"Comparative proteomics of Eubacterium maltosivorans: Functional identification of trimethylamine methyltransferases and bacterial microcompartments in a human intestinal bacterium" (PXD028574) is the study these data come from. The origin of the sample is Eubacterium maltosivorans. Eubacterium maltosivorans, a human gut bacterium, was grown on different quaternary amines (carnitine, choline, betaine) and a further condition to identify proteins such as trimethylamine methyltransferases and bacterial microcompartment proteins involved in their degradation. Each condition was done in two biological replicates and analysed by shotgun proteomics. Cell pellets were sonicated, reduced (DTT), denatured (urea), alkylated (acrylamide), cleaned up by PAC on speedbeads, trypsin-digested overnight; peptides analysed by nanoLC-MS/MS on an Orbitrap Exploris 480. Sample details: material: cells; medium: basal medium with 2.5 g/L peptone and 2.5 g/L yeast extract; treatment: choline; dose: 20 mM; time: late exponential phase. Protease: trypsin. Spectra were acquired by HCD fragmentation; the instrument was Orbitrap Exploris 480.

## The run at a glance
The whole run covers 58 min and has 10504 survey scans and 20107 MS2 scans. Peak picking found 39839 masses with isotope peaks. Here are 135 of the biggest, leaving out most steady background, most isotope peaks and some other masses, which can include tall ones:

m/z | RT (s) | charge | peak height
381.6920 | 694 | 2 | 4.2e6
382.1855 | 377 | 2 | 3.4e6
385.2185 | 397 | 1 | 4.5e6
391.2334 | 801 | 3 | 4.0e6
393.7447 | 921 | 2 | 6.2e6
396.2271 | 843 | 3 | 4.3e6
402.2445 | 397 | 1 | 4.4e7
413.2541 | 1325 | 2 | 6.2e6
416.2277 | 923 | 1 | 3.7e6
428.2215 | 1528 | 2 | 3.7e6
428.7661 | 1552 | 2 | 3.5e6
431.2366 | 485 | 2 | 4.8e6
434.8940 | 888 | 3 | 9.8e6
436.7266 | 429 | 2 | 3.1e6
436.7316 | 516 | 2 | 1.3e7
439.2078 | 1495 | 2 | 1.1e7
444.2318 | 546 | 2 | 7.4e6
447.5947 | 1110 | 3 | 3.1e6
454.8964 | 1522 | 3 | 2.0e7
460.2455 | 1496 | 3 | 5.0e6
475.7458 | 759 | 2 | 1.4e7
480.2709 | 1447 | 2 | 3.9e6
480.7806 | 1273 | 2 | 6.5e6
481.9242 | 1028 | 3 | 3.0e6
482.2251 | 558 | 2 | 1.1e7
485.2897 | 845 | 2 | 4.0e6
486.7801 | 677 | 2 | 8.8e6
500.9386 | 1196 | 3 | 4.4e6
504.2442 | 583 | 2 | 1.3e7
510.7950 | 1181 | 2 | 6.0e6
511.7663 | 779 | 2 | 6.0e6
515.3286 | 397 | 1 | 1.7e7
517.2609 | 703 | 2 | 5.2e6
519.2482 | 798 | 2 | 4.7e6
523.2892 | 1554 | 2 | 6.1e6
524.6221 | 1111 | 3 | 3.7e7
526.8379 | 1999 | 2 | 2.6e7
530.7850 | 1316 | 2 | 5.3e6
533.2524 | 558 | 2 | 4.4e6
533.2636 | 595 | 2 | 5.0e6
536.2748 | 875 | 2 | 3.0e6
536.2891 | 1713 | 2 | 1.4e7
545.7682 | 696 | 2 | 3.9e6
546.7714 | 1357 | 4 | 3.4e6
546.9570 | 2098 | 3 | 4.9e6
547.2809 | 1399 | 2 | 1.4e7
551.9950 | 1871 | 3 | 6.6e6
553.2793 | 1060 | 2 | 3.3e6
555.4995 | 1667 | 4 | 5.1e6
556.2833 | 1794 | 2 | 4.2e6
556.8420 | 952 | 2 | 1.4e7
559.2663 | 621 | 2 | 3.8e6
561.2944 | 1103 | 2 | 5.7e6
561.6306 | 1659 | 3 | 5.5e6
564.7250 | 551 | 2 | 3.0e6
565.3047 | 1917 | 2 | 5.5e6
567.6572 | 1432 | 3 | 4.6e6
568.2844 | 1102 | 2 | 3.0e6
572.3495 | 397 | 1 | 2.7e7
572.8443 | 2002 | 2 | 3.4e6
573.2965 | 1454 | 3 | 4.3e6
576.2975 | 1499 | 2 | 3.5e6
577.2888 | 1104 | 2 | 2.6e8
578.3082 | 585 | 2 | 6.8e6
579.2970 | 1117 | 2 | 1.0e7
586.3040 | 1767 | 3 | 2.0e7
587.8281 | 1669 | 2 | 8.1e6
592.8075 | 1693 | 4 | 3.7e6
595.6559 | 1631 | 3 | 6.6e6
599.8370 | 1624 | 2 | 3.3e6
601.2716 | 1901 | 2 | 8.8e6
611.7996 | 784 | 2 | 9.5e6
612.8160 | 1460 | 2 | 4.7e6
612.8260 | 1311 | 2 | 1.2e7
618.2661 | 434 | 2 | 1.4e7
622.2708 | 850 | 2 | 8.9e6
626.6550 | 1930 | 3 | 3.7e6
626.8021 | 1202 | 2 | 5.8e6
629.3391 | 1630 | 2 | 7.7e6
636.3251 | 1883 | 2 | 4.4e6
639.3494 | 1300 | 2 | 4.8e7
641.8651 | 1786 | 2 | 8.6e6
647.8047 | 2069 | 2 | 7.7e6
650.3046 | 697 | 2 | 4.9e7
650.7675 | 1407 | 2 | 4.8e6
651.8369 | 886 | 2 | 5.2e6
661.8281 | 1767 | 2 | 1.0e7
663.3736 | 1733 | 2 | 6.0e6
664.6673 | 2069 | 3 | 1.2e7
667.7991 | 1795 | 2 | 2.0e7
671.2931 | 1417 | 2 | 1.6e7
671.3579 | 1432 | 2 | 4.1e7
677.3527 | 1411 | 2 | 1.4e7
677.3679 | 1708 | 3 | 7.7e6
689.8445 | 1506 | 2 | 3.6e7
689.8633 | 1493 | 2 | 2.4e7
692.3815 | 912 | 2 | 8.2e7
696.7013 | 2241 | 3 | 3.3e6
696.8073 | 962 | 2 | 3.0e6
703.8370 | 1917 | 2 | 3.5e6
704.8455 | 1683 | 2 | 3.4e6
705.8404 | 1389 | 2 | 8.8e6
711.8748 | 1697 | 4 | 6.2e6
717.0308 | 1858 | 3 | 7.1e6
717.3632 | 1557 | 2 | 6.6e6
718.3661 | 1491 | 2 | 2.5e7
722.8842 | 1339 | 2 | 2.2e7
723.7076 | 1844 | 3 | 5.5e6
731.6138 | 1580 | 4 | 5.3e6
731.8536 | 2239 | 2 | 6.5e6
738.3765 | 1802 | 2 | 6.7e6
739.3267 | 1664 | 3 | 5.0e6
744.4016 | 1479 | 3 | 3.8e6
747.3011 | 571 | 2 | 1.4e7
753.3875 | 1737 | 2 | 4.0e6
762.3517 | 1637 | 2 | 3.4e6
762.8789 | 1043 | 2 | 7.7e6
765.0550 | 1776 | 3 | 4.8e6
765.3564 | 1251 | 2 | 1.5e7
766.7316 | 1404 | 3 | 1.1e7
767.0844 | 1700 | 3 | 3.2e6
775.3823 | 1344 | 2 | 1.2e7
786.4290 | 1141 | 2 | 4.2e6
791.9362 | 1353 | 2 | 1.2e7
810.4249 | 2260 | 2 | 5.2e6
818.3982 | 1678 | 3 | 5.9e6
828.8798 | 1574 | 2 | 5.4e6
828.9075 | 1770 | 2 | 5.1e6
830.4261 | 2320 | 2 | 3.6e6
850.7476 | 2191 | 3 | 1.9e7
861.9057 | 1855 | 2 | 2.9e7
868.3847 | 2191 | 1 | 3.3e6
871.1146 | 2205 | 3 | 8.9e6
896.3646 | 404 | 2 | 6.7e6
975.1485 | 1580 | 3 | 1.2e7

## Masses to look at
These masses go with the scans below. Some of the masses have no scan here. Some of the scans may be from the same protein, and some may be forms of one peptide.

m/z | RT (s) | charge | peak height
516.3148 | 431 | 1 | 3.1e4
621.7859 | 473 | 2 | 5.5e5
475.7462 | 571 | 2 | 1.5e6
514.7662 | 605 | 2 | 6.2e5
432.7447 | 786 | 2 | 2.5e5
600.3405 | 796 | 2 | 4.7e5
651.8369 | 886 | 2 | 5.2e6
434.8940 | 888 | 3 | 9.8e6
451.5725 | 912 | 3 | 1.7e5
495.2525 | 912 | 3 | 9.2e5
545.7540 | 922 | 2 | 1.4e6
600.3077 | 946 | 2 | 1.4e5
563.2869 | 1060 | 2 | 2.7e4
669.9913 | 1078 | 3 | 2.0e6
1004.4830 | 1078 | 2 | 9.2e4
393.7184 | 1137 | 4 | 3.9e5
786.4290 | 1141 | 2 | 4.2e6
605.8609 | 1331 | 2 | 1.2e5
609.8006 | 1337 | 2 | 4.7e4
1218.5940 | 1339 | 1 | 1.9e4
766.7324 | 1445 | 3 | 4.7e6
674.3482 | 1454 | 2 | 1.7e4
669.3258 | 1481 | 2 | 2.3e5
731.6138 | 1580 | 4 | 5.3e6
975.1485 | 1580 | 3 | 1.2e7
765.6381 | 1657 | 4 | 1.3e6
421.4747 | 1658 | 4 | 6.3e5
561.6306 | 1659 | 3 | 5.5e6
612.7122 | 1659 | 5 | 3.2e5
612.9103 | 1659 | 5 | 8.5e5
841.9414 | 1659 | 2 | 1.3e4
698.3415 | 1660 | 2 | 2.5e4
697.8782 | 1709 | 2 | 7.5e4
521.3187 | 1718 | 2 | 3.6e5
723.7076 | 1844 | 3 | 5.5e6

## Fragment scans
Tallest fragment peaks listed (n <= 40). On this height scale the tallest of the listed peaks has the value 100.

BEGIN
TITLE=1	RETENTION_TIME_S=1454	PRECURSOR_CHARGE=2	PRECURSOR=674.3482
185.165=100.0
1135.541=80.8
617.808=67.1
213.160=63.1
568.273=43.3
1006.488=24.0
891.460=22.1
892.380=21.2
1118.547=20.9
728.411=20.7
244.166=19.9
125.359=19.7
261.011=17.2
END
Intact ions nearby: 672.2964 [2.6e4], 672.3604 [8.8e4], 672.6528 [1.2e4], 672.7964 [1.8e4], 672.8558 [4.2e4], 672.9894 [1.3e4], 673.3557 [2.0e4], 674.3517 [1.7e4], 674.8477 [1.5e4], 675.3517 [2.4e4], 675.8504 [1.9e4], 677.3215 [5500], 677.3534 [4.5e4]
Peptide call: LVEDYNQKNPK
Assignment confidence: very strong
From: Glutamate decarboxylase (CPZ25_017700, A0A4P9CDW7)
Peaks accounted for: y2 244.166, y6 728.411, y8 1006.488, y9 1135.541, y9 2+ 568.273, y10 2+ 617.808, b2 213.160, a2 185.165

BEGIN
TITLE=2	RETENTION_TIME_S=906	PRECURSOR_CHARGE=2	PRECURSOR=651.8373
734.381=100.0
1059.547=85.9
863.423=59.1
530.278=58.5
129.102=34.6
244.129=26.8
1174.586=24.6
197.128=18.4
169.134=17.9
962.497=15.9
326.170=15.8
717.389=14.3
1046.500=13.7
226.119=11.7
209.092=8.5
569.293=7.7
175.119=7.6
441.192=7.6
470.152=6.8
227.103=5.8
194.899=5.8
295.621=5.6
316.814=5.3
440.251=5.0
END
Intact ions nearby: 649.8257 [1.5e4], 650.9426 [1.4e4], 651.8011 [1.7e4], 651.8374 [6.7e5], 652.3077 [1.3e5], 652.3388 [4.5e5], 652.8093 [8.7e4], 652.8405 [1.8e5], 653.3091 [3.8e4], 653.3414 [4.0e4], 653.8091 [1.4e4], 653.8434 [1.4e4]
Peptide call: KDPVEPEVAYR
Assignment confidence: very strong
From: Glutamate decarboxylase (CPZ25_017700, A0A4P9CDW7)
Peaks accounted for: y1 175.119, y6 734.381, y7 863.423, y8 962.497, y9 1059.547, y9 2+ 530.278, y10 1174.586, b2 244.129, b4 440.251, b5 569.293, b2-H2O 226.119, b2-NH3 227.103, int PV-CO 169.134, int PV 197.128, int PVE 326.170

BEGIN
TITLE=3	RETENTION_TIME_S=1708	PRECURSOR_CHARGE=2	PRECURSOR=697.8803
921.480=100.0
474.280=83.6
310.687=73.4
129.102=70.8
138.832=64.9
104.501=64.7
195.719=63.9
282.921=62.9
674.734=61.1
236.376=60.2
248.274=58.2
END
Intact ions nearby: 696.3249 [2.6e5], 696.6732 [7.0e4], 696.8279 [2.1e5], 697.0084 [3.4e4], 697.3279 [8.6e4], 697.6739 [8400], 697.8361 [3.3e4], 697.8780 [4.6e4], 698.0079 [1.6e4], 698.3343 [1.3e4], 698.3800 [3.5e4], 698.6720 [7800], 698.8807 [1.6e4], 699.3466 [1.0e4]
Peptide call: KGAFFLQEPVMK
Assignment confidence: weak
From: Homocysteine biosynthesis enzyme sulfur-incorporation domain-containing protein (CPZ25_018535, A0A4P9CE27), if the peptide is right
Peaks accounted for: y4 474.280, b8 921.480, y1-H2O 129.102

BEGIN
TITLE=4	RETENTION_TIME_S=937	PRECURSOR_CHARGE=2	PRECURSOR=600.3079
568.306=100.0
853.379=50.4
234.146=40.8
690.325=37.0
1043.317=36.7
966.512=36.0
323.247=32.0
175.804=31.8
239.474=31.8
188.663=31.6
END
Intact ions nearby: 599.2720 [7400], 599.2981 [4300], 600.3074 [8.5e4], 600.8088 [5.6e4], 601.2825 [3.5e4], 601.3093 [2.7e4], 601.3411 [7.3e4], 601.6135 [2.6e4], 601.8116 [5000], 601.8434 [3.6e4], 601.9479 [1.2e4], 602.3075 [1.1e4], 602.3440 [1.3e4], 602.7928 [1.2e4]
Peptide call: TRDVAM(+15.99)YISK
Assignment confidence: strong
From: Glutamate decarboxylase (CPZ25_017700, A0A4P9CDW7)
Peaks accounted for: y2 234.146, b6 690.325, b7 853.379, prec-CH4SO 2+ 568.306

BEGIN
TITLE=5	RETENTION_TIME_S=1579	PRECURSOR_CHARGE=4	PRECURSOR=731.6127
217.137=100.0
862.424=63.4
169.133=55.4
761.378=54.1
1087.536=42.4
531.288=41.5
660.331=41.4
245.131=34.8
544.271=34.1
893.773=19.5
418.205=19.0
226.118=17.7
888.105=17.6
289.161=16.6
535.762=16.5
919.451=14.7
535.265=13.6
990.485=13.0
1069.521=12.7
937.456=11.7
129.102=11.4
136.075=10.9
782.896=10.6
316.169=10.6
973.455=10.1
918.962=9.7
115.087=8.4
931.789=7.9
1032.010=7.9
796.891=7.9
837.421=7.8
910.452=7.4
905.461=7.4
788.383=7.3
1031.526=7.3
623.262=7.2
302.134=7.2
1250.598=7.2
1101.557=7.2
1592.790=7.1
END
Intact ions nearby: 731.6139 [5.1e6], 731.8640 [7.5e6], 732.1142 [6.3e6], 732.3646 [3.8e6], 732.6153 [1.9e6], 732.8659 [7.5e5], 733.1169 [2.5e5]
Peptide call: IMAETLEKNAIDKSEYPQTTELENR
Assignment confidence: very strong
From: Glutamate decarboxylase (CPZ25_017700, A0A4P9CDW7)
Peaks accounted for: y2 289.161, y3 418.205, y4 531.288, y5 660.331, y6 761.378, y7 862.424, y8 990.485, y9 1087.536, y9 2+ 544.271, y10 1250.598, y23 3+ 893.773, y24 3+ 937.456, b2 245.131, b3 316.169, b7 788.383, b10 1101.557, b15 2+ 837.421, b16 2+ 918.962, y8-NH3 973.455, y9-H2O 1069.521, y9-H2O 2+ 535.265, y9-NH3 2+ 535.762, a2 217.137, int PQ 226.118, int AET 302.134, imm(Y) 136.075

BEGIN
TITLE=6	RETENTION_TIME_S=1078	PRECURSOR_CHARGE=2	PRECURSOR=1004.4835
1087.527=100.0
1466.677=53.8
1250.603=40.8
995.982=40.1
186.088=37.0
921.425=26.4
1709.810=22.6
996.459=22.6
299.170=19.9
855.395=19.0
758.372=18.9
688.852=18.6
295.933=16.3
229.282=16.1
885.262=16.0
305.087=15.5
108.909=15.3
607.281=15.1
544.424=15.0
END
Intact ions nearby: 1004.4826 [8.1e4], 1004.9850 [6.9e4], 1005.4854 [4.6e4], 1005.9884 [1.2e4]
Compared with scan 5, the neutral mass is about 915.47 Da lighter. Shared peaks include scan 5's y9 and y10. Moved by the same mass: that scan's b10 to 186.088 (b2 here).
Peptide call: NAIDKSEYPQTTELENR
Assignment confidence: strong
From: Glutamate decarboxylase (CPZ25_017700, A0A4P9CDW7)
Peaks accounted for: y9 1087.527, y10 1250.603, y12 1466.677, y14 1709.810, y14 2+ 855.395, b2 186.088, b3 299.170, b7 758.372, b8 921.425, prec-NH3 2+ 995.982

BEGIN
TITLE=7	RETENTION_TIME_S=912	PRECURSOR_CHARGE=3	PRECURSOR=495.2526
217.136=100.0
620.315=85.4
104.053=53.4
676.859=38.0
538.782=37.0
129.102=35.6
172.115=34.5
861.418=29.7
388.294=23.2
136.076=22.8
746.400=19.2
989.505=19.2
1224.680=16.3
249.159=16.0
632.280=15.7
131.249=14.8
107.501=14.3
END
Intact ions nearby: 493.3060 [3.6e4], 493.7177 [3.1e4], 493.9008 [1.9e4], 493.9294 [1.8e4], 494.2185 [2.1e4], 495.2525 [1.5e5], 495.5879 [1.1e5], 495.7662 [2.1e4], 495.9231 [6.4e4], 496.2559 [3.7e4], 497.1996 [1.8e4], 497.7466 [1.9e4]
Peptide call: MLYSKDDQDKLK
Assignment confidence: very strong
From: Glutamate decarboxylase (CPZ25_017700, A0A4P9CDW7)
Peaks accounted for: y3 388.294, y6 746.400, y7 861.418, y9 2+ 538.782, y10 2+ 620.315, y11 2+ 676.859, y1-H2O 129.102, a2 217.136, imm(M) 104.053, imm(Y) 136.076

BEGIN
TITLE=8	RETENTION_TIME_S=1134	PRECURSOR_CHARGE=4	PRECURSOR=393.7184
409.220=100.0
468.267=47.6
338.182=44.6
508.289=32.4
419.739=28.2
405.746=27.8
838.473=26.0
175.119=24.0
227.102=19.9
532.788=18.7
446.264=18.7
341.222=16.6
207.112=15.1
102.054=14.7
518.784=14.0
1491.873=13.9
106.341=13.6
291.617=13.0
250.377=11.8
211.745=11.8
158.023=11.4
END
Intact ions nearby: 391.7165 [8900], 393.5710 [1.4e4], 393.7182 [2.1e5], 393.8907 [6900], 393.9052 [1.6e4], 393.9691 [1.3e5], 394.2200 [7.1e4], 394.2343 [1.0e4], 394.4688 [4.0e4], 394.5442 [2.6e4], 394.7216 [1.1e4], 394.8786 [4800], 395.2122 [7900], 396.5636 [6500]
Peptide call: LRKDPVEPEVAYR
Assignment confidence: very strong
From: Glutamate decarboxylase (CPZ25_017700, A0A4P9CDW7)
Peaks accounted for: y1 175.119, y2 338.182, y3 409.220, y4 508.289, b7 838.473, b7 2+ 419.739, b8 2+ 468.267, b9 2+ 532.788, int EP 227.102, imm(E) 102.054

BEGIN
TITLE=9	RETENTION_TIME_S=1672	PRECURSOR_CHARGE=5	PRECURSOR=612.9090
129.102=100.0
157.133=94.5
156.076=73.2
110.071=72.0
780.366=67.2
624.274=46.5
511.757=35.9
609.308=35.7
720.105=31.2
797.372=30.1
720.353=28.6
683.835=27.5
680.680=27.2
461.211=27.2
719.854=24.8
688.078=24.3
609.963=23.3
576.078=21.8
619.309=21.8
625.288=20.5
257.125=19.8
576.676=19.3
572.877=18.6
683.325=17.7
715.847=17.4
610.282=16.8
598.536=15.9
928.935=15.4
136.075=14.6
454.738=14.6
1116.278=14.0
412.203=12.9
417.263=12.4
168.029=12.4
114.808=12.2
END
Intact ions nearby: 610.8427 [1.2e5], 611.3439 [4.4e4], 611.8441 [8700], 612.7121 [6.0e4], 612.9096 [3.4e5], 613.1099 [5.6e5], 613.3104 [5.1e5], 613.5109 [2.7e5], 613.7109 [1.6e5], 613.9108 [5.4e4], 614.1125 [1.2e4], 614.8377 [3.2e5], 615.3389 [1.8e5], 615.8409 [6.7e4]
Peptide call: AIKELDEAHILPHGGDQVN(+0.98)NKGVYGFTH
Assignment confidence: weak
Not ruled out: AIKELDEAHILPHGGDQVNN(+0.98)KGVYGFTH (very weak); AIKELDEAHILPHGGDQ(+0.98)VNNKGVYGFTH (very weak)
From: Glutamate decarboxylase (CPZ25_017700, A0A4P9CDW7)
Peaks accounted for (best match): y1 156.076, y2 257.125, y4 461.211, y5 624.274, y7 780.366, y8 2+ 454.738, y9 2+ 511.757, y15 2+ 797.372, y17 3+ 609.963, y11-NH3 2+ 610.282, a2 157.133, prec-H2O 5+ 609.308, imm(H) 110.071, imm(Y) 136.075

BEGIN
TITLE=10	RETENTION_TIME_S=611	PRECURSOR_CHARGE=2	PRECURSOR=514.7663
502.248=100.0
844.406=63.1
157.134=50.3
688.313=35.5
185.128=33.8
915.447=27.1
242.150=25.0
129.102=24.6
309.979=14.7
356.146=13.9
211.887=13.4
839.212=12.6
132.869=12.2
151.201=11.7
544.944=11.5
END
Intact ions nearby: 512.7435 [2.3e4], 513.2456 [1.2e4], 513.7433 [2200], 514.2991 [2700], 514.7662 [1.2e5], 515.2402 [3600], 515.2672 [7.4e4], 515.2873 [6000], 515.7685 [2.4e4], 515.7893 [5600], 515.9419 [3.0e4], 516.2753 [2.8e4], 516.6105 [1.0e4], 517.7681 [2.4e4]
Peptide call: LAGVADPEEK
Assignment confidence: very strong
From: GMP synthase (glutamine-hydrolyzing) (CPZ25_011430, A0A4V1GM36)
Peaks accounted for: y4 502.248, y6 688.313, y8 844.406, y9 915.447, b2 185.128, b3 242.150, y1-H2O 129.102, a2 157.134, int PEE 356.146

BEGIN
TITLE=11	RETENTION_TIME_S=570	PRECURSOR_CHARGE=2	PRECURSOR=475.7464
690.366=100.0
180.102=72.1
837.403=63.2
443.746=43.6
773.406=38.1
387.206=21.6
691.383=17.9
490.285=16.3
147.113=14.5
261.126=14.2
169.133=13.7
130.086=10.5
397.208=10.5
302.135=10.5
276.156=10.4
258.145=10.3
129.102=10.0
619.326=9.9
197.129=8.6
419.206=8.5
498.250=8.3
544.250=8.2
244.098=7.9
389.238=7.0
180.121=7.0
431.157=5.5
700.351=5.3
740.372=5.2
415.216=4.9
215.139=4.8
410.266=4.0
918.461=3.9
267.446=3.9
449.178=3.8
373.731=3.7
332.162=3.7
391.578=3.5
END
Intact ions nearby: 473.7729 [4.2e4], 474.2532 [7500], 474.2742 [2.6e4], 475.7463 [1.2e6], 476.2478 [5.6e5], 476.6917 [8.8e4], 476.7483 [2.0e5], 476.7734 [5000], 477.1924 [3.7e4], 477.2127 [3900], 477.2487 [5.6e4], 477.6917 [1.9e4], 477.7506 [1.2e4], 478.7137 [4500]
Peptide call: IM(+15.99)AETLEK
Assignment confidence: very strong
From: Glutamate decarboxylase (CPZ25_017700, A0A4P9CDW7)
Peaks accounted for: y1 147.113, y2 276.156, y3 389.238, y4 490.285, y5 619.326, y6 690.366, y7 837.403, y7 2+ 419.206, b2 261.126, b3 332.162, y1-H2O 129.102, y1-NH3 130.086, y2-H2O 258.145, y7-CH4SO 773.406, y7-CH4SO 2+ 387.206, b2-CH4SO 197.129, b4-CH4SO 397.208, b5-H2O 544.250, prec-CH4SO 2+ 443.746, int TL 215.139, int AET 302.135, int AETL 415.216

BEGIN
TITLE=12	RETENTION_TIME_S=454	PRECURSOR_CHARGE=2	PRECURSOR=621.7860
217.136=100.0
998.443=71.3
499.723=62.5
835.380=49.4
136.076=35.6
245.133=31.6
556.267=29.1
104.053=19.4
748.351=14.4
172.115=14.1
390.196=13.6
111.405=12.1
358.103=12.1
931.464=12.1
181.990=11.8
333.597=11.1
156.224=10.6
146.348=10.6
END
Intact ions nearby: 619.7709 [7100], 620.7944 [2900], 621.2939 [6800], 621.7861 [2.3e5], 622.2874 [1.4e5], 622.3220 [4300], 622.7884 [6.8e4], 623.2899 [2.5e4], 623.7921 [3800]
Peptide call: MLYSKDDQDK
Assignment confidence: very strong
From: Glutamate decarboxylase (CPZ25_017700, A0A4P9CDW7)
Peaks accounted for: y3 390.196, y6 748.351, y7 835.380, y8 998.443, y8 2+ 499.723, y9 2+ 556.267, b2 245.133, a2 217.136, imm(M) 104.053, imm(Y) 136.076

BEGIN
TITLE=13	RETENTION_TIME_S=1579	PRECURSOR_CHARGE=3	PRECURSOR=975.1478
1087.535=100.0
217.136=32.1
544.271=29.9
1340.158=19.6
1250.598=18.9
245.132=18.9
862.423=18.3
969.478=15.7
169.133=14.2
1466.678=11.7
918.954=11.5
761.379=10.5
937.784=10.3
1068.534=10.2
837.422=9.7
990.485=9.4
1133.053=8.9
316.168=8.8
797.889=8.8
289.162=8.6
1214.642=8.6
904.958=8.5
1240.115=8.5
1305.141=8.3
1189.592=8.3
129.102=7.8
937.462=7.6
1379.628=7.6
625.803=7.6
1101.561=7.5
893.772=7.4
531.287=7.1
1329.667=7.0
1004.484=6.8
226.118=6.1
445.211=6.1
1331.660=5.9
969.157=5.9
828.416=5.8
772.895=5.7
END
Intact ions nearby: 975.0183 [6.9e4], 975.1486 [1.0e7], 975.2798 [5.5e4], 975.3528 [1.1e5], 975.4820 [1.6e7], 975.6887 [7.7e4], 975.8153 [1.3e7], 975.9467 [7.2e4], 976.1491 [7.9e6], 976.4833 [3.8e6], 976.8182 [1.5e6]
The same neutral mass as scan 5, in a different charge state and at about the same time. Recurring here: scan 5's y4, y6, y7, y8, y9, y9 2+, y10 and y23 3+.
Peptide call: IMAETLEKNAIDKSEYPQTTELENR
Assignment confidence: very strong
From: Glutamate decarboxylase (CPZ25_017700, A0A4P9CDW7)
Peaks accounted for: y2 289.162, y4 531.287, y6 761.379, y7 862.423, y8 990.485, y9 1087.535, y9 2+ 544.271, y10 1250.598, y10 2+ 625.803, y12 1466.678, y13 2+ 797.889, y17 2+ 1004.484, y18 2+ 1068.534, y19 2+ 1133.053, y20 2+ 1189.592, y21 2+ 1240.115, y23 2+ 1340.158, y23 3+ 893.772, b2 245.132, b3 316.168, b4 445.211, b10 1101.561, b11 1214.642, b12 1329.667, b14 2+ 772.895, b15 2+ 837.422, b16 2+ 918.954, b15-H2O 2+ 828.416, a2 217.136, prec-NH3 3+ 969.478, int PQ 226.118

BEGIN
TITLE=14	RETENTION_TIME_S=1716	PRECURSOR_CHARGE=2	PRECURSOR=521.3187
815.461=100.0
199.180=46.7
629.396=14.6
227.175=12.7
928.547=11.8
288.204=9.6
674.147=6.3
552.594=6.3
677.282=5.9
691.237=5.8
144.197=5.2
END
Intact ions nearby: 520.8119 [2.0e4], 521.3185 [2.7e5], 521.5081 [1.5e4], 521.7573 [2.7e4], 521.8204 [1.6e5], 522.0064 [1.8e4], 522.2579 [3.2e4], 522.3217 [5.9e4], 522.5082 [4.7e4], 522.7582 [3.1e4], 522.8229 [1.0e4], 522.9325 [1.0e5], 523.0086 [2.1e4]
Peptide call: LIGEVIELR
Assignment confidence: very strong
From: V-type ATP synthase alpha chain (atpA, A0A4P9CF48)
Peaks accounted for: y2 288.204, y5 629.396, y7 815.461, y8 928.547, b2 227.175, a2 199.180

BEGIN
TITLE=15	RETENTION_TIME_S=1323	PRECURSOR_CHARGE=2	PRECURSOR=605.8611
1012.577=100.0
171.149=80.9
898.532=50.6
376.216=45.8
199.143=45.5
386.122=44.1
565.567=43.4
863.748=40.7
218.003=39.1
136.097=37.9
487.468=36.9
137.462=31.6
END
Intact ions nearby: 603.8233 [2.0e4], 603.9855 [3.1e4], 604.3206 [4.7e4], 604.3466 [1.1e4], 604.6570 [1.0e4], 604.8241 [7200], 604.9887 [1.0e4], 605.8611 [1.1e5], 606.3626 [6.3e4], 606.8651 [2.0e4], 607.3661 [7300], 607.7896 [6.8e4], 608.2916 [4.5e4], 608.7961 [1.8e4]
Peptide call: VVNPVQVVTQK
Assignment confidence: strong
From: Carbamoyl phosphate synthase small chain (carA, A0A4P9C817)
Peaks accounted for: y3 376.216, y8 898.532, y9 1012.577, b2 199.143, a2 171.149

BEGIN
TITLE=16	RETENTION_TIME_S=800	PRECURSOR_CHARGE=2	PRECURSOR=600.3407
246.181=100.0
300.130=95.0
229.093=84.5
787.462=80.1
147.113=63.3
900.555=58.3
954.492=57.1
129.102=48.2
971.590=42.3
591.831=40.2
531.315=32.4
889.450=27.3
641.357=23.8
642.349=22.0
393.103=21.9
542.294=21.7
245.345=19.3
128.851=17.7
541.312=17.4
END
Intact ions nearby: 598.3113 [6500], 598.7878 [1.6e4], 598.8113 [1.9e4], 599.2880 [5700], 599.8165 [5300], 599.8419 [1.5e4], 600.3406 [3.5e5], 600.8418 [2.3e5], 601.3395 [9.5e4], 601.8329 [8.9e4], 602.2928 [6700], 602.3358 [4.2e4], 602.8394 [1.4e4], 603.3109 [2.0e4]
Peptide call: NNAIKQGLDVK
Assignment confidence: very strong
From: Glutamate decarboxylase (CPZ25_017700, A0A4P9CDW7)
Peaks accounted for: y1 147.113, y2 246.181, y5 531.315, y7 787.462, y8 900.555, y9 971.590, b2 229.093, b3 300.130, b5 541.312, b9 954.492, y1-H2O 129.102, y6-H2O 641.357, y6-NH3 642.349, prec-NH3 2+ 591.831

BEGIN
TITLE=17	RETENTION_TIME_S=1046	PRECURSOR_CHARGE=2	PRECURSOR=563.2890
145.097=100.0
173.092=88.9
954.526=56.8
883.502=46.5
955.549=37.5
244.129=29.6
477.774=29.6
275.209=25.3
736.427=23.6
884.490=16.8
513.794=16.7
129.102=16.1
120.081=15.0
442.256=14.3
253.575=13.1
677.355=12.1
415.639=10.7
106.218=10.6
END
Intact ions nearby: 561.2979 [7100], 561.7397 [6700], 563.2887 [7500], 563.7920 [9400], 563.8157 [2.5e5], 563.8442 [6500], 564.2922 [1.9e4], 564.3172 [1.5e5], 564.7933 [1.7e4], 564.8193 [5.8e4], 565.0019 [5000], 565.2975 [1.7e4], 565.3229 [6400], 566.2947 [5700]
Peptide call: no reliable match

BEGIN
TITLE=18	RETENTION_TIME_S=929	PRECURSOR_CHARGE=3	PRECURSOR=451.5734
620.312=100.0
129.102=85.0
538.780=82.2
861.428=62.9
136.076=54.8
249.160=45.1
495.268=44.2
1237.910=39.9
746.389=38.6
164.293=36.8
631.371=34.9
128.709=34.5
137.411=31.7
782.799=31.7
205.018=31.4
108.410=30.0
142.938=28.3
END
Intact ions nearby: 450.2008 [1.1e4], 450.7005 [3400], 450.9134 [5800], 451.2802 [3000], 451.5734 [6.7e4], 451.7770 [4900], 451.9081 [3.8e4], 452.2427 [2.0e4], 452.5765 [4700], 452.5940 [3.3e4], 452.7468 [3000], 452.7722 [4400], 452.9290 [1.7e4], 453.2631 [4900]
Compared with scan 7, the neutral mass is about 131.04 Da lighter. The peaks in common include scan 7's y6, y7, y9 2+ and y10 2+.
Peptide call: LYSKDDQDKLK
Assignment confidence: very strong
From: Glutamate decarboxylase (CPZ25_017700, A0A4P9CDW7)
Peaks accounted for: y5 631.371, y6 746.389, y7 861.428, y8 2+ 495.268, y9 2+ 538.780, y10 2+ 620.312, y1-H2O 129.102, a2 249.160, imm(Y) 136.076

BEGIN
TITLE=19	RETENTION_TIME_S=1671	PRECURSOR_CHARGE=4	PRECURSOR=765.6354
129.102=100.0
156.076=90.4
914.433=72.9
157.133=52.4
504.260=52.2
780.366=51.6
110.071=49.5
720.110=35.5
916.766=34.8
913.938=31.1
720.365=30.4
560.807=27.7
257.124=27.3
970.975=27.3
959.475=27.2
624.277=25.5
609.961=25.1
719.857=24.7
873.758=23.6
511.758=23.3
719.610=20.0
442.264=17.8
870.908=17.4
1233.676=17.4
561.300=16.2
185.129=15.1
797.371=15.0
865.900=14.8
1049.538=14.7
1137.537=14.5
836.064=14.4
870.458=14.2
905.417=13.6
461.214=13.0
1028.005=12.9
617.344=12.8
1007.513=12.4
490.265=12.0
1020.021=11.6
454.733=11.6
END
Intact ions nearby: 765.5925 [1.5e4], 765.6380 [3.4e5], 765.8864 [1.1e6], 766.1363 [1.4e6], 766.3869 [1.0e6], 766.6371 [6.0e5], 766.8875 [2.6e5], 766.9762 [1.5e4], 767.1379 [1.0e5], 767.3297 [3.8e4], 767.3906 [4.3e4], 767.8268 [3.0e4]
Peptide call: AIKELDEAHILPHGGDQVNNKGVYGFTH
Assignment confidence: strong
From: Glutamate decarboxylase (CPZ25_017700, A0A4P9CDW7)
Peaks accounted for: y1 156.076, y2 257.124, y4 461.214, y5 624.277, y7 780.366, y8 2+ 454.733, y9 2+ 511.758, y17 2+ 913.938, y26 4+ 719.610, b2 185.129, b4 442.264, b8 870.458, b9 1007.513, b9 2+ 504.260, b10 2+ 560.807, b11 1233.676, b11 2+ 617.344, y17-NH3 2+ 905.417, a2 157.133, imm(H) 110.071, y26 4+ isotope 719.857, y26 4+ 2nd isotope 720.110, y26 4+ 3rd isotope 720.365

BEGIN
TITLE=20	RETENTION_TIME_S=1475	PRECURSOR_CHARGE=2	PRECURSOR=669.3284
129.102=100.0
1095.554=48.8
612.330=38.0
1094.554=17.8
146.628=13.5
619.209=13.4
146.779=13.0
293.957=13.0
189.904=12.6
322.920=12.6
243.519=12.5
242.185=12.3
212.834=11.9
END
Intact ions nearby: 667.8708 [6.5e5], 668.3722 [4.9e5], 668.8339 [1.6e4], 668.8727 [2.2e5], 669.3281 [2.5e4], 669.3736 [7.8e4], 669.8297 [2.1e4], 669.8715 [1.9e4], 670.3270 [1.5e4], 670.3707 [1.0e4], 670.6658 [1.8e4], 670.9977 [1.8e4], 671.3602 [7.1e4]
Peptide call: KIM(+15.99)LYDNDPGR
Assignment confidence: very weak
From: 6-phospho-alpha-glucosidase (CPZ25_008370, A0A4P9C7J3), if the peptide is right
Peaks accounted for: b2 242.185

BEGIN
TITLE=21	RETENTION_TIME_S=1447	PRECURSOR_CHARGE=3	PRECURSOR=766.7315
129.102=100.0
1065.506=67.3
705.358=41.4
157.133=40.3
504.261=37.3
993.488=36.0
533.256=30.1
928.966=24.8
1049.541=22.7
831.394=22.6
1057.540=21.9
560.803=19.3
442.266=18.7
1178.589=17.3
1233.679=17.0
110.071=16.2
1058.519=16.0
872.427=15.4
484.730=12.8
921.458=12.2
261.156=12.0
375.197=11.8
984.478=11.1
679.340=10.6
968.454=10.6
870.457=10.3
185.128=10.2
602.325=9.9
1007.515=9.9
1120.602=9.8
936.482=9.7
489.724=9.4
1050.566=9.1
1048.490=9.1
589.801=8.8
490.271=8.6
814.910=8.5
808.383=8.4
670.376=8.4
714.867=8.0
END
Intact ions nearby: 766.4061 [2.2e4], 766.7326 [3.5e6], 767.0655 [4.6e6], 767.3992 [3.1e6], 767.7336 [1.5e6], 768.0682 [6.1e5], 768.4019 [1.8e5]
Relative to scan 19, the neutral mass is about 761.34 Da lighter. Recurring here: scan 19's b2, b4, b8, b9, b9 2+, b10 2+ and b11. Shifted by that mass, divided by the ion's charge: scan 19's y17 2+ to 533.256 (y10 2+ here).
Peptide call: AIKELDEAHILPHGGDQVNNK
Assignment confidence: very strong
From: Glutamate decarboxylase (CPZ25_017700, A0A4P9CDW7)
Peaks accounted for: y2 261.156, y3 375.197, y5 602.325, y8 831.394, y9 968.454, y9 2+ 484.730, y10 1065.506, y10 2+ 533.256, y11 1178.589, y11 2+ 589.801, y13 2+ 714.867, y15 2+ 814.910, y16 2+ 872.427, y17 2+ 928.966, y18 2+ 993.488, y19 2+ 1057.540, y19 3+ 705.358, b2 185.128, b4 442.266, b6 670.376, b8 870.457, b9 1007.515, b9 2+ 504.261, b10 1120.602, b10 2+ 560.803, b11 1233.679, y1-H2O 129.102, y18-H2O 2+ 984.478, a2 157.133, imm(H) 110.071

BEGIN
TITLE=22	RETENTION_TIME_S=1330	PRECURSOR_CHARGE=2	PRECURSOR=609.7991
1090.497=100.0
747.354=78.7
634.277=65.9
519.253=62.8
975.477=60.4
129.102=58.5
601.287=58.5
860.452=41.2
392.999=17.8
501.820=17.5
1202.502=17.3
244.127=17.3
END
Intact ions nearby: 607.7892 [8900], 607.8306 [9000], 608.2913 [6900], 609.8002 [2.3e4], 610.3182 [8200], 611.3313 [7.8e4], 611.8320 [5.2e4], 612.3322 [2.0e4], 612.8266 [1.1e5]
Peptide call: KDDLLDEGSAR
Assignment confidence: very strong
From: Glutamate decarboxylase (CPZ25_017700, A0A4P9CDW7)
Peaks accounted for: y5 519.253, y6 634.277, y7 747.354, y8 860.452, y9 975.477, y10 1090.497, b2 244.127, prec-NH3 2+ 601.287

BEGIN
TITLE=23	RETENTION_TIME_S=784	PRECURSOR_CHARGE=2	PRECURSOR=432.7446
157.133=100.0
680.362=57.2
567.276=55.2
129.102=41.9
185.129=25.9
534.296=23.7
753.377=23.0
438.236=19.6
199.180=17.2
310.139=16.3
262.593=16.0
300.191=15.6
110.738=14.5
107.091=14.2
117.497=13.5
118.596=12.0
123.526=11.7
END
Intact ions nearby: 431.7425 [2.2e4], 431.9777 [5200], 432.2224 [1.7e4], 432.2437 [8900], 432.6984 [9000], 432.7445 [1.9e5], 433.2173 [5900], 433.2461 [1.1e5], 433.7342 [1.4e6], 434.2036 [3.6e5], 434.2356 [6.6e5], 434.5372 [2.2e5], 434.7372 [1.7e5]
Peptide call: ALIEKYQ
Assignment confidence: very strong
From: Delta-aminolevulinic acid dehydratase (CPZ25_016795, A0A4P9CDF0)
Peaks accounted for: y2 310.139, y3 438.236, y4 567.276, y5 680.362, b2 185.129, a2 157.133, int IEKY 534.296

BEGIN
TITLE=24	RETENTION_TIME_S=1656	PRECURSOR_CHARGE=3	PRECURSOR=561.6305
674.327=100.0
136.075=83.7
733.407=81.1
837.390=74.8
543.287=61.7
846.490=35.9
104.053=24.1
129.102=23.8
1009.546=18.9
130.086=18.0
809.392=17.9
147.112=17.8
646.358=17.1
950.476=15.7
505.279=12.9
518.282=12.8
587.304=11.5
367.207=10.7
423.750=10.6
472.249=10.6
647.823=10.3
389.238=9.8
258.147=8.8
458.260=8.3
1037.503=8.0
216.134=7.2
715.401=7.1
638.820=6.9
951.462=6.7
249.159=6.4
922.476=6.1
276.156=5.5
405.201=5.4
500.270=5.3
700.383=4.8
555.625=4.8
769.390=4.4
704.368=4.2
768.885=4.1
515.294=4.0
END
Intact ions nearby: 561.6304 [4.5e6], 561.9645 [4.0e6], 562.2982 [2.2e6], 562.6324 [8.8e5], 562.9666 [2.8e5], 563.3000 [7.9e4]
Peptide call: TRDVAMYISKELEK
Assignment confidence: very strong
From: Glutamate decarboxylase (CPZ25_017700, A0A4P9CDW7)
Peaks accounted for: y1 147.112, y2 276.156, y3 389.238, y4 518.282, y6 733.407, y6 2+ 367.207, y7 846.490, y7 2+ 423.750, y8 1009.546, y8 2+ 505.279, b4 472.249, b5 543.287, b6 674.327, b7 837.390, b8 950.476, b9 1037.503, b11 2+ 647.823, b12 2+ 704.368, b13 2+ 768.885, y1-H2O 129.102, y1-NH3 130.086, y2-H2O 258.147, y4-H2O 500.270, y6-H2O 715.401, b11-H2O 2+ 638.820, a5 515.294, a7 809.392, a8 922.476, prec-H2O 3+ 555.625, int SK 216.134, int ISKE 458.260, imm(M) 104.053, imm(Y) 136.075, b13 2+ isotope 769.390

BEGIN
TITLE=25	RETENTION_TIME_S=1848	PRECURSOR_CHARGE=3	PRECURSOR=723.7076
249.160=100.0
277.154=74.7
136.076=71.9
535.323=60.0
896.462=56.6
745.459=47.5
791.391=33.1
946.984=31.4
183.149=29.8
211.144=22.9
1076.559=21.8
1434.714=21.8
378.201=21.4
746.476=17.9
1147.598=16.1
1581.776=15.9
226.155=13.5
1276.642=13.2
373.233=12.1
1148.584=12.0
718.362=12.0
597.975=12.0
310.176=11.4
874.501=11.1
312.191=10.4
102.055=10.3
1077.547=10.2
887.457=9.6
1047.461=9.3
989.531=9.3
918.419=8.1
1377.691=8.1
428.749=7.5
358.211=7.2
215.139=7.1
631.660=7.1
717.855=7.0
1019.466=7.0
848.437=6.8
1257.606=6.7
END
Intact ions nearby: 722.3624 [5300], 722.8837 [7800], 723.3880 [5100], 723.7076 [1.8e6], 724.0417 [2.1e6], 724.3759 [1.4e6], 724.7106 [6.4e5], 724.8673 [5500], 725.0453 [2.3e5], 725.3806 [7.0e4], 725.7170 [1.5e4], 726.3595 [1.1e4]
Peptide call: YLTPIFGTEASDEPLPKYK
Assignment confidence: very strong
From: Glutamate decarboxylase (CPZ25_017700, A0A4P9CDW7)
Peaks accounted for: y2 310.176, y4 535.323, y6 745.459, y6 2+ 373.233, y7 874.501, y8 989.531, y9 1076.559, y10 1147.598, y11 1276.642, y12 1377.691, y13 1434.714, y13 2+ 717.855, y14 1581.776, y14 2+ 791.391, y16 2+ 896.462, y16 3+ 597.975, y17 2+ 946.984, y17 3+ 631.660, b2 277.154, b3 378.201, y7-H2O 2+ 428.749, y16-H2O 2+ 887.457, a2 249.160, int PI-CO 183.149, int PI 211.144, int LT 215.139, int PK 226.155, int LTP 312.191, int PIF 358.211, imm(E) 102.055, imm(Y) 136.076, y13 2+ isotope 718.362

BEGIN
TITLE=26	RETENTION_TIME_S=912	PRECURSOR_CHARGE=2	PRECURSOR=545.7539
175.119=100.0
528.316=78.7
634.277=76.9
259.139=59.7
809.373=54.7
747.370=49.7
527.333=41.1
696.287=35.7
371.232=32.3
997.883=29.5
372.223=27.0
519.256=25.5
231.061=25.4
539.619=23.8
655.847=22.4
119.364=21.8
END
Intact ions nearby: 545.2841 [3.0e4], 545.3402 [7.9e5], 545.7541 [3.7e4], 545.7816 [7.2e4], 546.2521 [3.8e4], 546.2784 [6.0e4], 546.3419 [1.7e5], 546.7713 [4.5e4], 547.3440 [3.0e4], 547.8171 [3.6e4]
Relative to scan 22, the neutral mass is about 128.09 Da lighter. Recurring here: that scan's y5, y6 and y7.
Peptide call: DDLLDEGSAR
Assignment confidence: very strong
From: Glutamate decarboxylase (CPZ25_017700, A0A4P9CDW7)
Peaks accounted for: y1 175.119, y5 519.256, y6 634.277, y7 747.370, b2 231.061

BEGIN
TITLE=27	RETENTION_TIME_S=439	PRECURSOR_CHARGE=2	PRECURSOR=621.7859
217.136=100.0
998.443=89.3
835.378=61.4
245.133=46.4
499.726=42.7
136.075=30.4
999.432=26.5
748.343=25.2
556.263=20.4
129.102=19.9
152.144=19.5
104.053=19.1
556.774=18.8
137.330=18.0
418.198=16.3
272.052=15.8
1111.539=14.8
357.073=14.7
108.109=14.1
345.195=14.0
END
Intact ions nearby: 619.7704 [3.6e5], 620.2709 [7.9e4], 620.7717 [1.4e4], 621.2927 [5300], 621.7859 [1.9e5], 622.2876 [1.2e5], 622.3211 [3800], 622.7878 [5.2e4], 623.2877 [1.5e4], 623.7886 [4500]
Same precursor as scan 12 and at about the same time. Shared peaks include that scan's b2, y6, y7, y8, y8 2+ and y9 2+.
Peptide call: MLYSKDDQDK
Assignment confidence: strong
From: Glutamate decarboxylase (CPZ25_017700, A0A4P9CDW7)
Peaks accounted for: y6 748.343, y7 835.378, y7 2+ 418.198, y8 998.443, y8 2+ 499.726, y9 1111.539, y9 2+ 556.263, b2 245.133, y1-H2O 129.102, a2 217.136, imm(M) 104.053, imm(Y) 136.075

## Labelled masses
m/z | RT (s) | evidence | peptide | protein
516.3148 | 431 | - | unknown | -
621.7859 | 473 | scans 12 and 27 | MLYSKDDQDK | Glutamate decarboxylase (A0A4P9CDW7)
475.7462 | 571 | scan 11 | IM(+15.99)AETLEK | Glutamate decarboxylase (A0A4P9CDW7)
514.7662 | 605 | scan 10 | LAGVADPEEK | GMP synthase (glutamine-hydrolyzing) (A0A4V1GM36)
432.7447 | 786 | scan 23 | ALIEKYQ | Delta-aminolevulinic acid dehydratase (A0A4P9CDF0)
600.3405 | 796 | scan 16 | NNAIKQGLDVK | Glutamate decarboxylase (A0A4P9CDW7)
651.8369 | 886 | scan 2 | KDPVEPEVAYR | Glutamate decarboxylase (A0A4P9CDW7)
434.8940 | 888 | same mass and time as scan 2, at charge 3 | KDPVEPEVAYR | Glutamate decarboxylase (A0A4P9CDW7)
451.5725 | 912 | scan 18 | LYSKDDQDKLK | Glutamate decarboxylase (A0A4P9CDW7)
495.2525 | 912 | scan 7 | MLYSKDDQDKLK | Glutamate decarboxylase (A0A4P9CDW7)
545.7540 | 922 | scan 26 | DDLLDEGSAR | Glutamate decarboxylase (A0A4P9CDW7)
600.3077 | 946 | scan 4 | TRDVAM(+15.99)YISK | Glutamate decarboxylase (A0A4P9CDW7)
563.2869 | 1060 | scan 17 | unknown | -
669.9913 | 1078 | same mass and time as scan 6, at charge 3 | NAIDKSEYPQTTELENR | Glutamate decarboxylase (A0A4P9CDW7)
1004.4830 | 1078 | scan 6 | NAIDKSEYPQTTELENR | Glutamate decarboxylase (A0A4P9CDW7)
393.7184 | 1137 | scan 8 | LRKDPVEPEVAYR | Glutamate decarboxylase (A0A4P9CDW7)
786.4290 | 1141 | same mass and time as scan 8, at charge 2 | LRKDPVEPEVAYR | Glutamate decarboxylase (A0A4P9CDW7)
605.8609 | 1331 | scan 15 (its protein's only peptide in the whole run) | VVNPVQVVTQK | carA (rests on one peptide)
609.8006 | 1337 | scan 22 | KDDLLDEGSAR | Glutamate decarboxylase (A0A4P9CDW7)
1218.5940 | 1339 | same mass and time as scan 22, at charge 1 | KDDLLDEGSAR | Glutamate decarboxylase (A0A4P9CDW7)
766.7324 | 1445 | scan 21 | AIKELDEAHILPHGGDQVNNK | Glutamate decarboxylase (A0A4P9CDW7)
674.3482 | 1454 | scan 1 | LVEDYNQKNPK | Glutamate decarboxylase (A0A4P9CDW7)
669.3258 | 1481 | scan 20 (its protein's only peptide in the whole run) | KIM(+15.99)LYDNDPGR (only a guess) | 6-phospho-alpha-glucosidase (A0A4P9C7J3), if the peptide is right (rests on one peptide)
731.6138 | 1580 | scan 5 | IMAETLEKNAIDKSEYPQTTELENR | Glutamate decarboxylase (A0A4P9CDW7)
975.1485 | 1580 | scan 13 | IMAETLEKNAIDKSEYPQTTELENR | Glutamate decarboxylase (A0A4P9CDW7)
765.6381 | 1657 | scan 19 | AIKELDEAHILPHGGDQVNNKGVYGFTH | Glutamate decarboxylase (A0A4P9CDW7)
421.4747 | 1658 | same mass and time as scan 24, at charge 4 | TRDVAMYISKELEK | Glutamate decarboxylase (A0A4P9CDW7)
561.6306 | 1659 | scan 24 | TRDVAMYISKELEK | Glutamate decarboxylase (A0A4P9CDW7)
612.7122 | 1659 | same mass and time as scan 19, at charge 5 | AIKELDEAHILPHGGDQVNNKGVYGFTH | Glutamate decarboxylase (A0A4P9CDW7)
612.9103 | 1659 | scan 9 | AIKELDEAHILPHGGDQVN(+0.98)NKGVYGFTH (site uncertain) | Glutamate decarboxylase (A0A4P9CDW7)
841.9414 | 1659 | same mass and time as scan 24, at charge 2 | TRDVAMYISKELEK | Glutamate decarboxylase (A0A4P9CDW7)
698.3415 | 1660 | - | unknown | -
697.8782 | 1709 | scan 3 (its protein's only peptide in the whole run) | KGAFFLQEPVMK (uncertain) | Homocysteine biosynthesis enzyme sulfur-incorporation domain-containing protein (A0A4P9CE27), if the peptide is right (rests on one peptide)
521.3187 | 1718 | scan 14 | LIGEVIELR | atpA
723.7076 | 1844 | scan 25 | YLTPIFGTEASDEPLPKYK | Glutamate decarboxylase (A0A4P9CDW7)

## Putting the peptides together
- Scans 1, 2, 4, 5, 6, 7, 8, 9, 11, 12, 13, 16, 18, 19, 21, 22, 24, 25, 26 and 27: 17 peptides of Glutamate decarboxylase (CPZ25_017700, A0A4P9CDW7). These scans cover residues 1-12, 15-46, 49-59, 77-101, 143-153, 229-239, 350-363 and 445-472 of its 472 residues.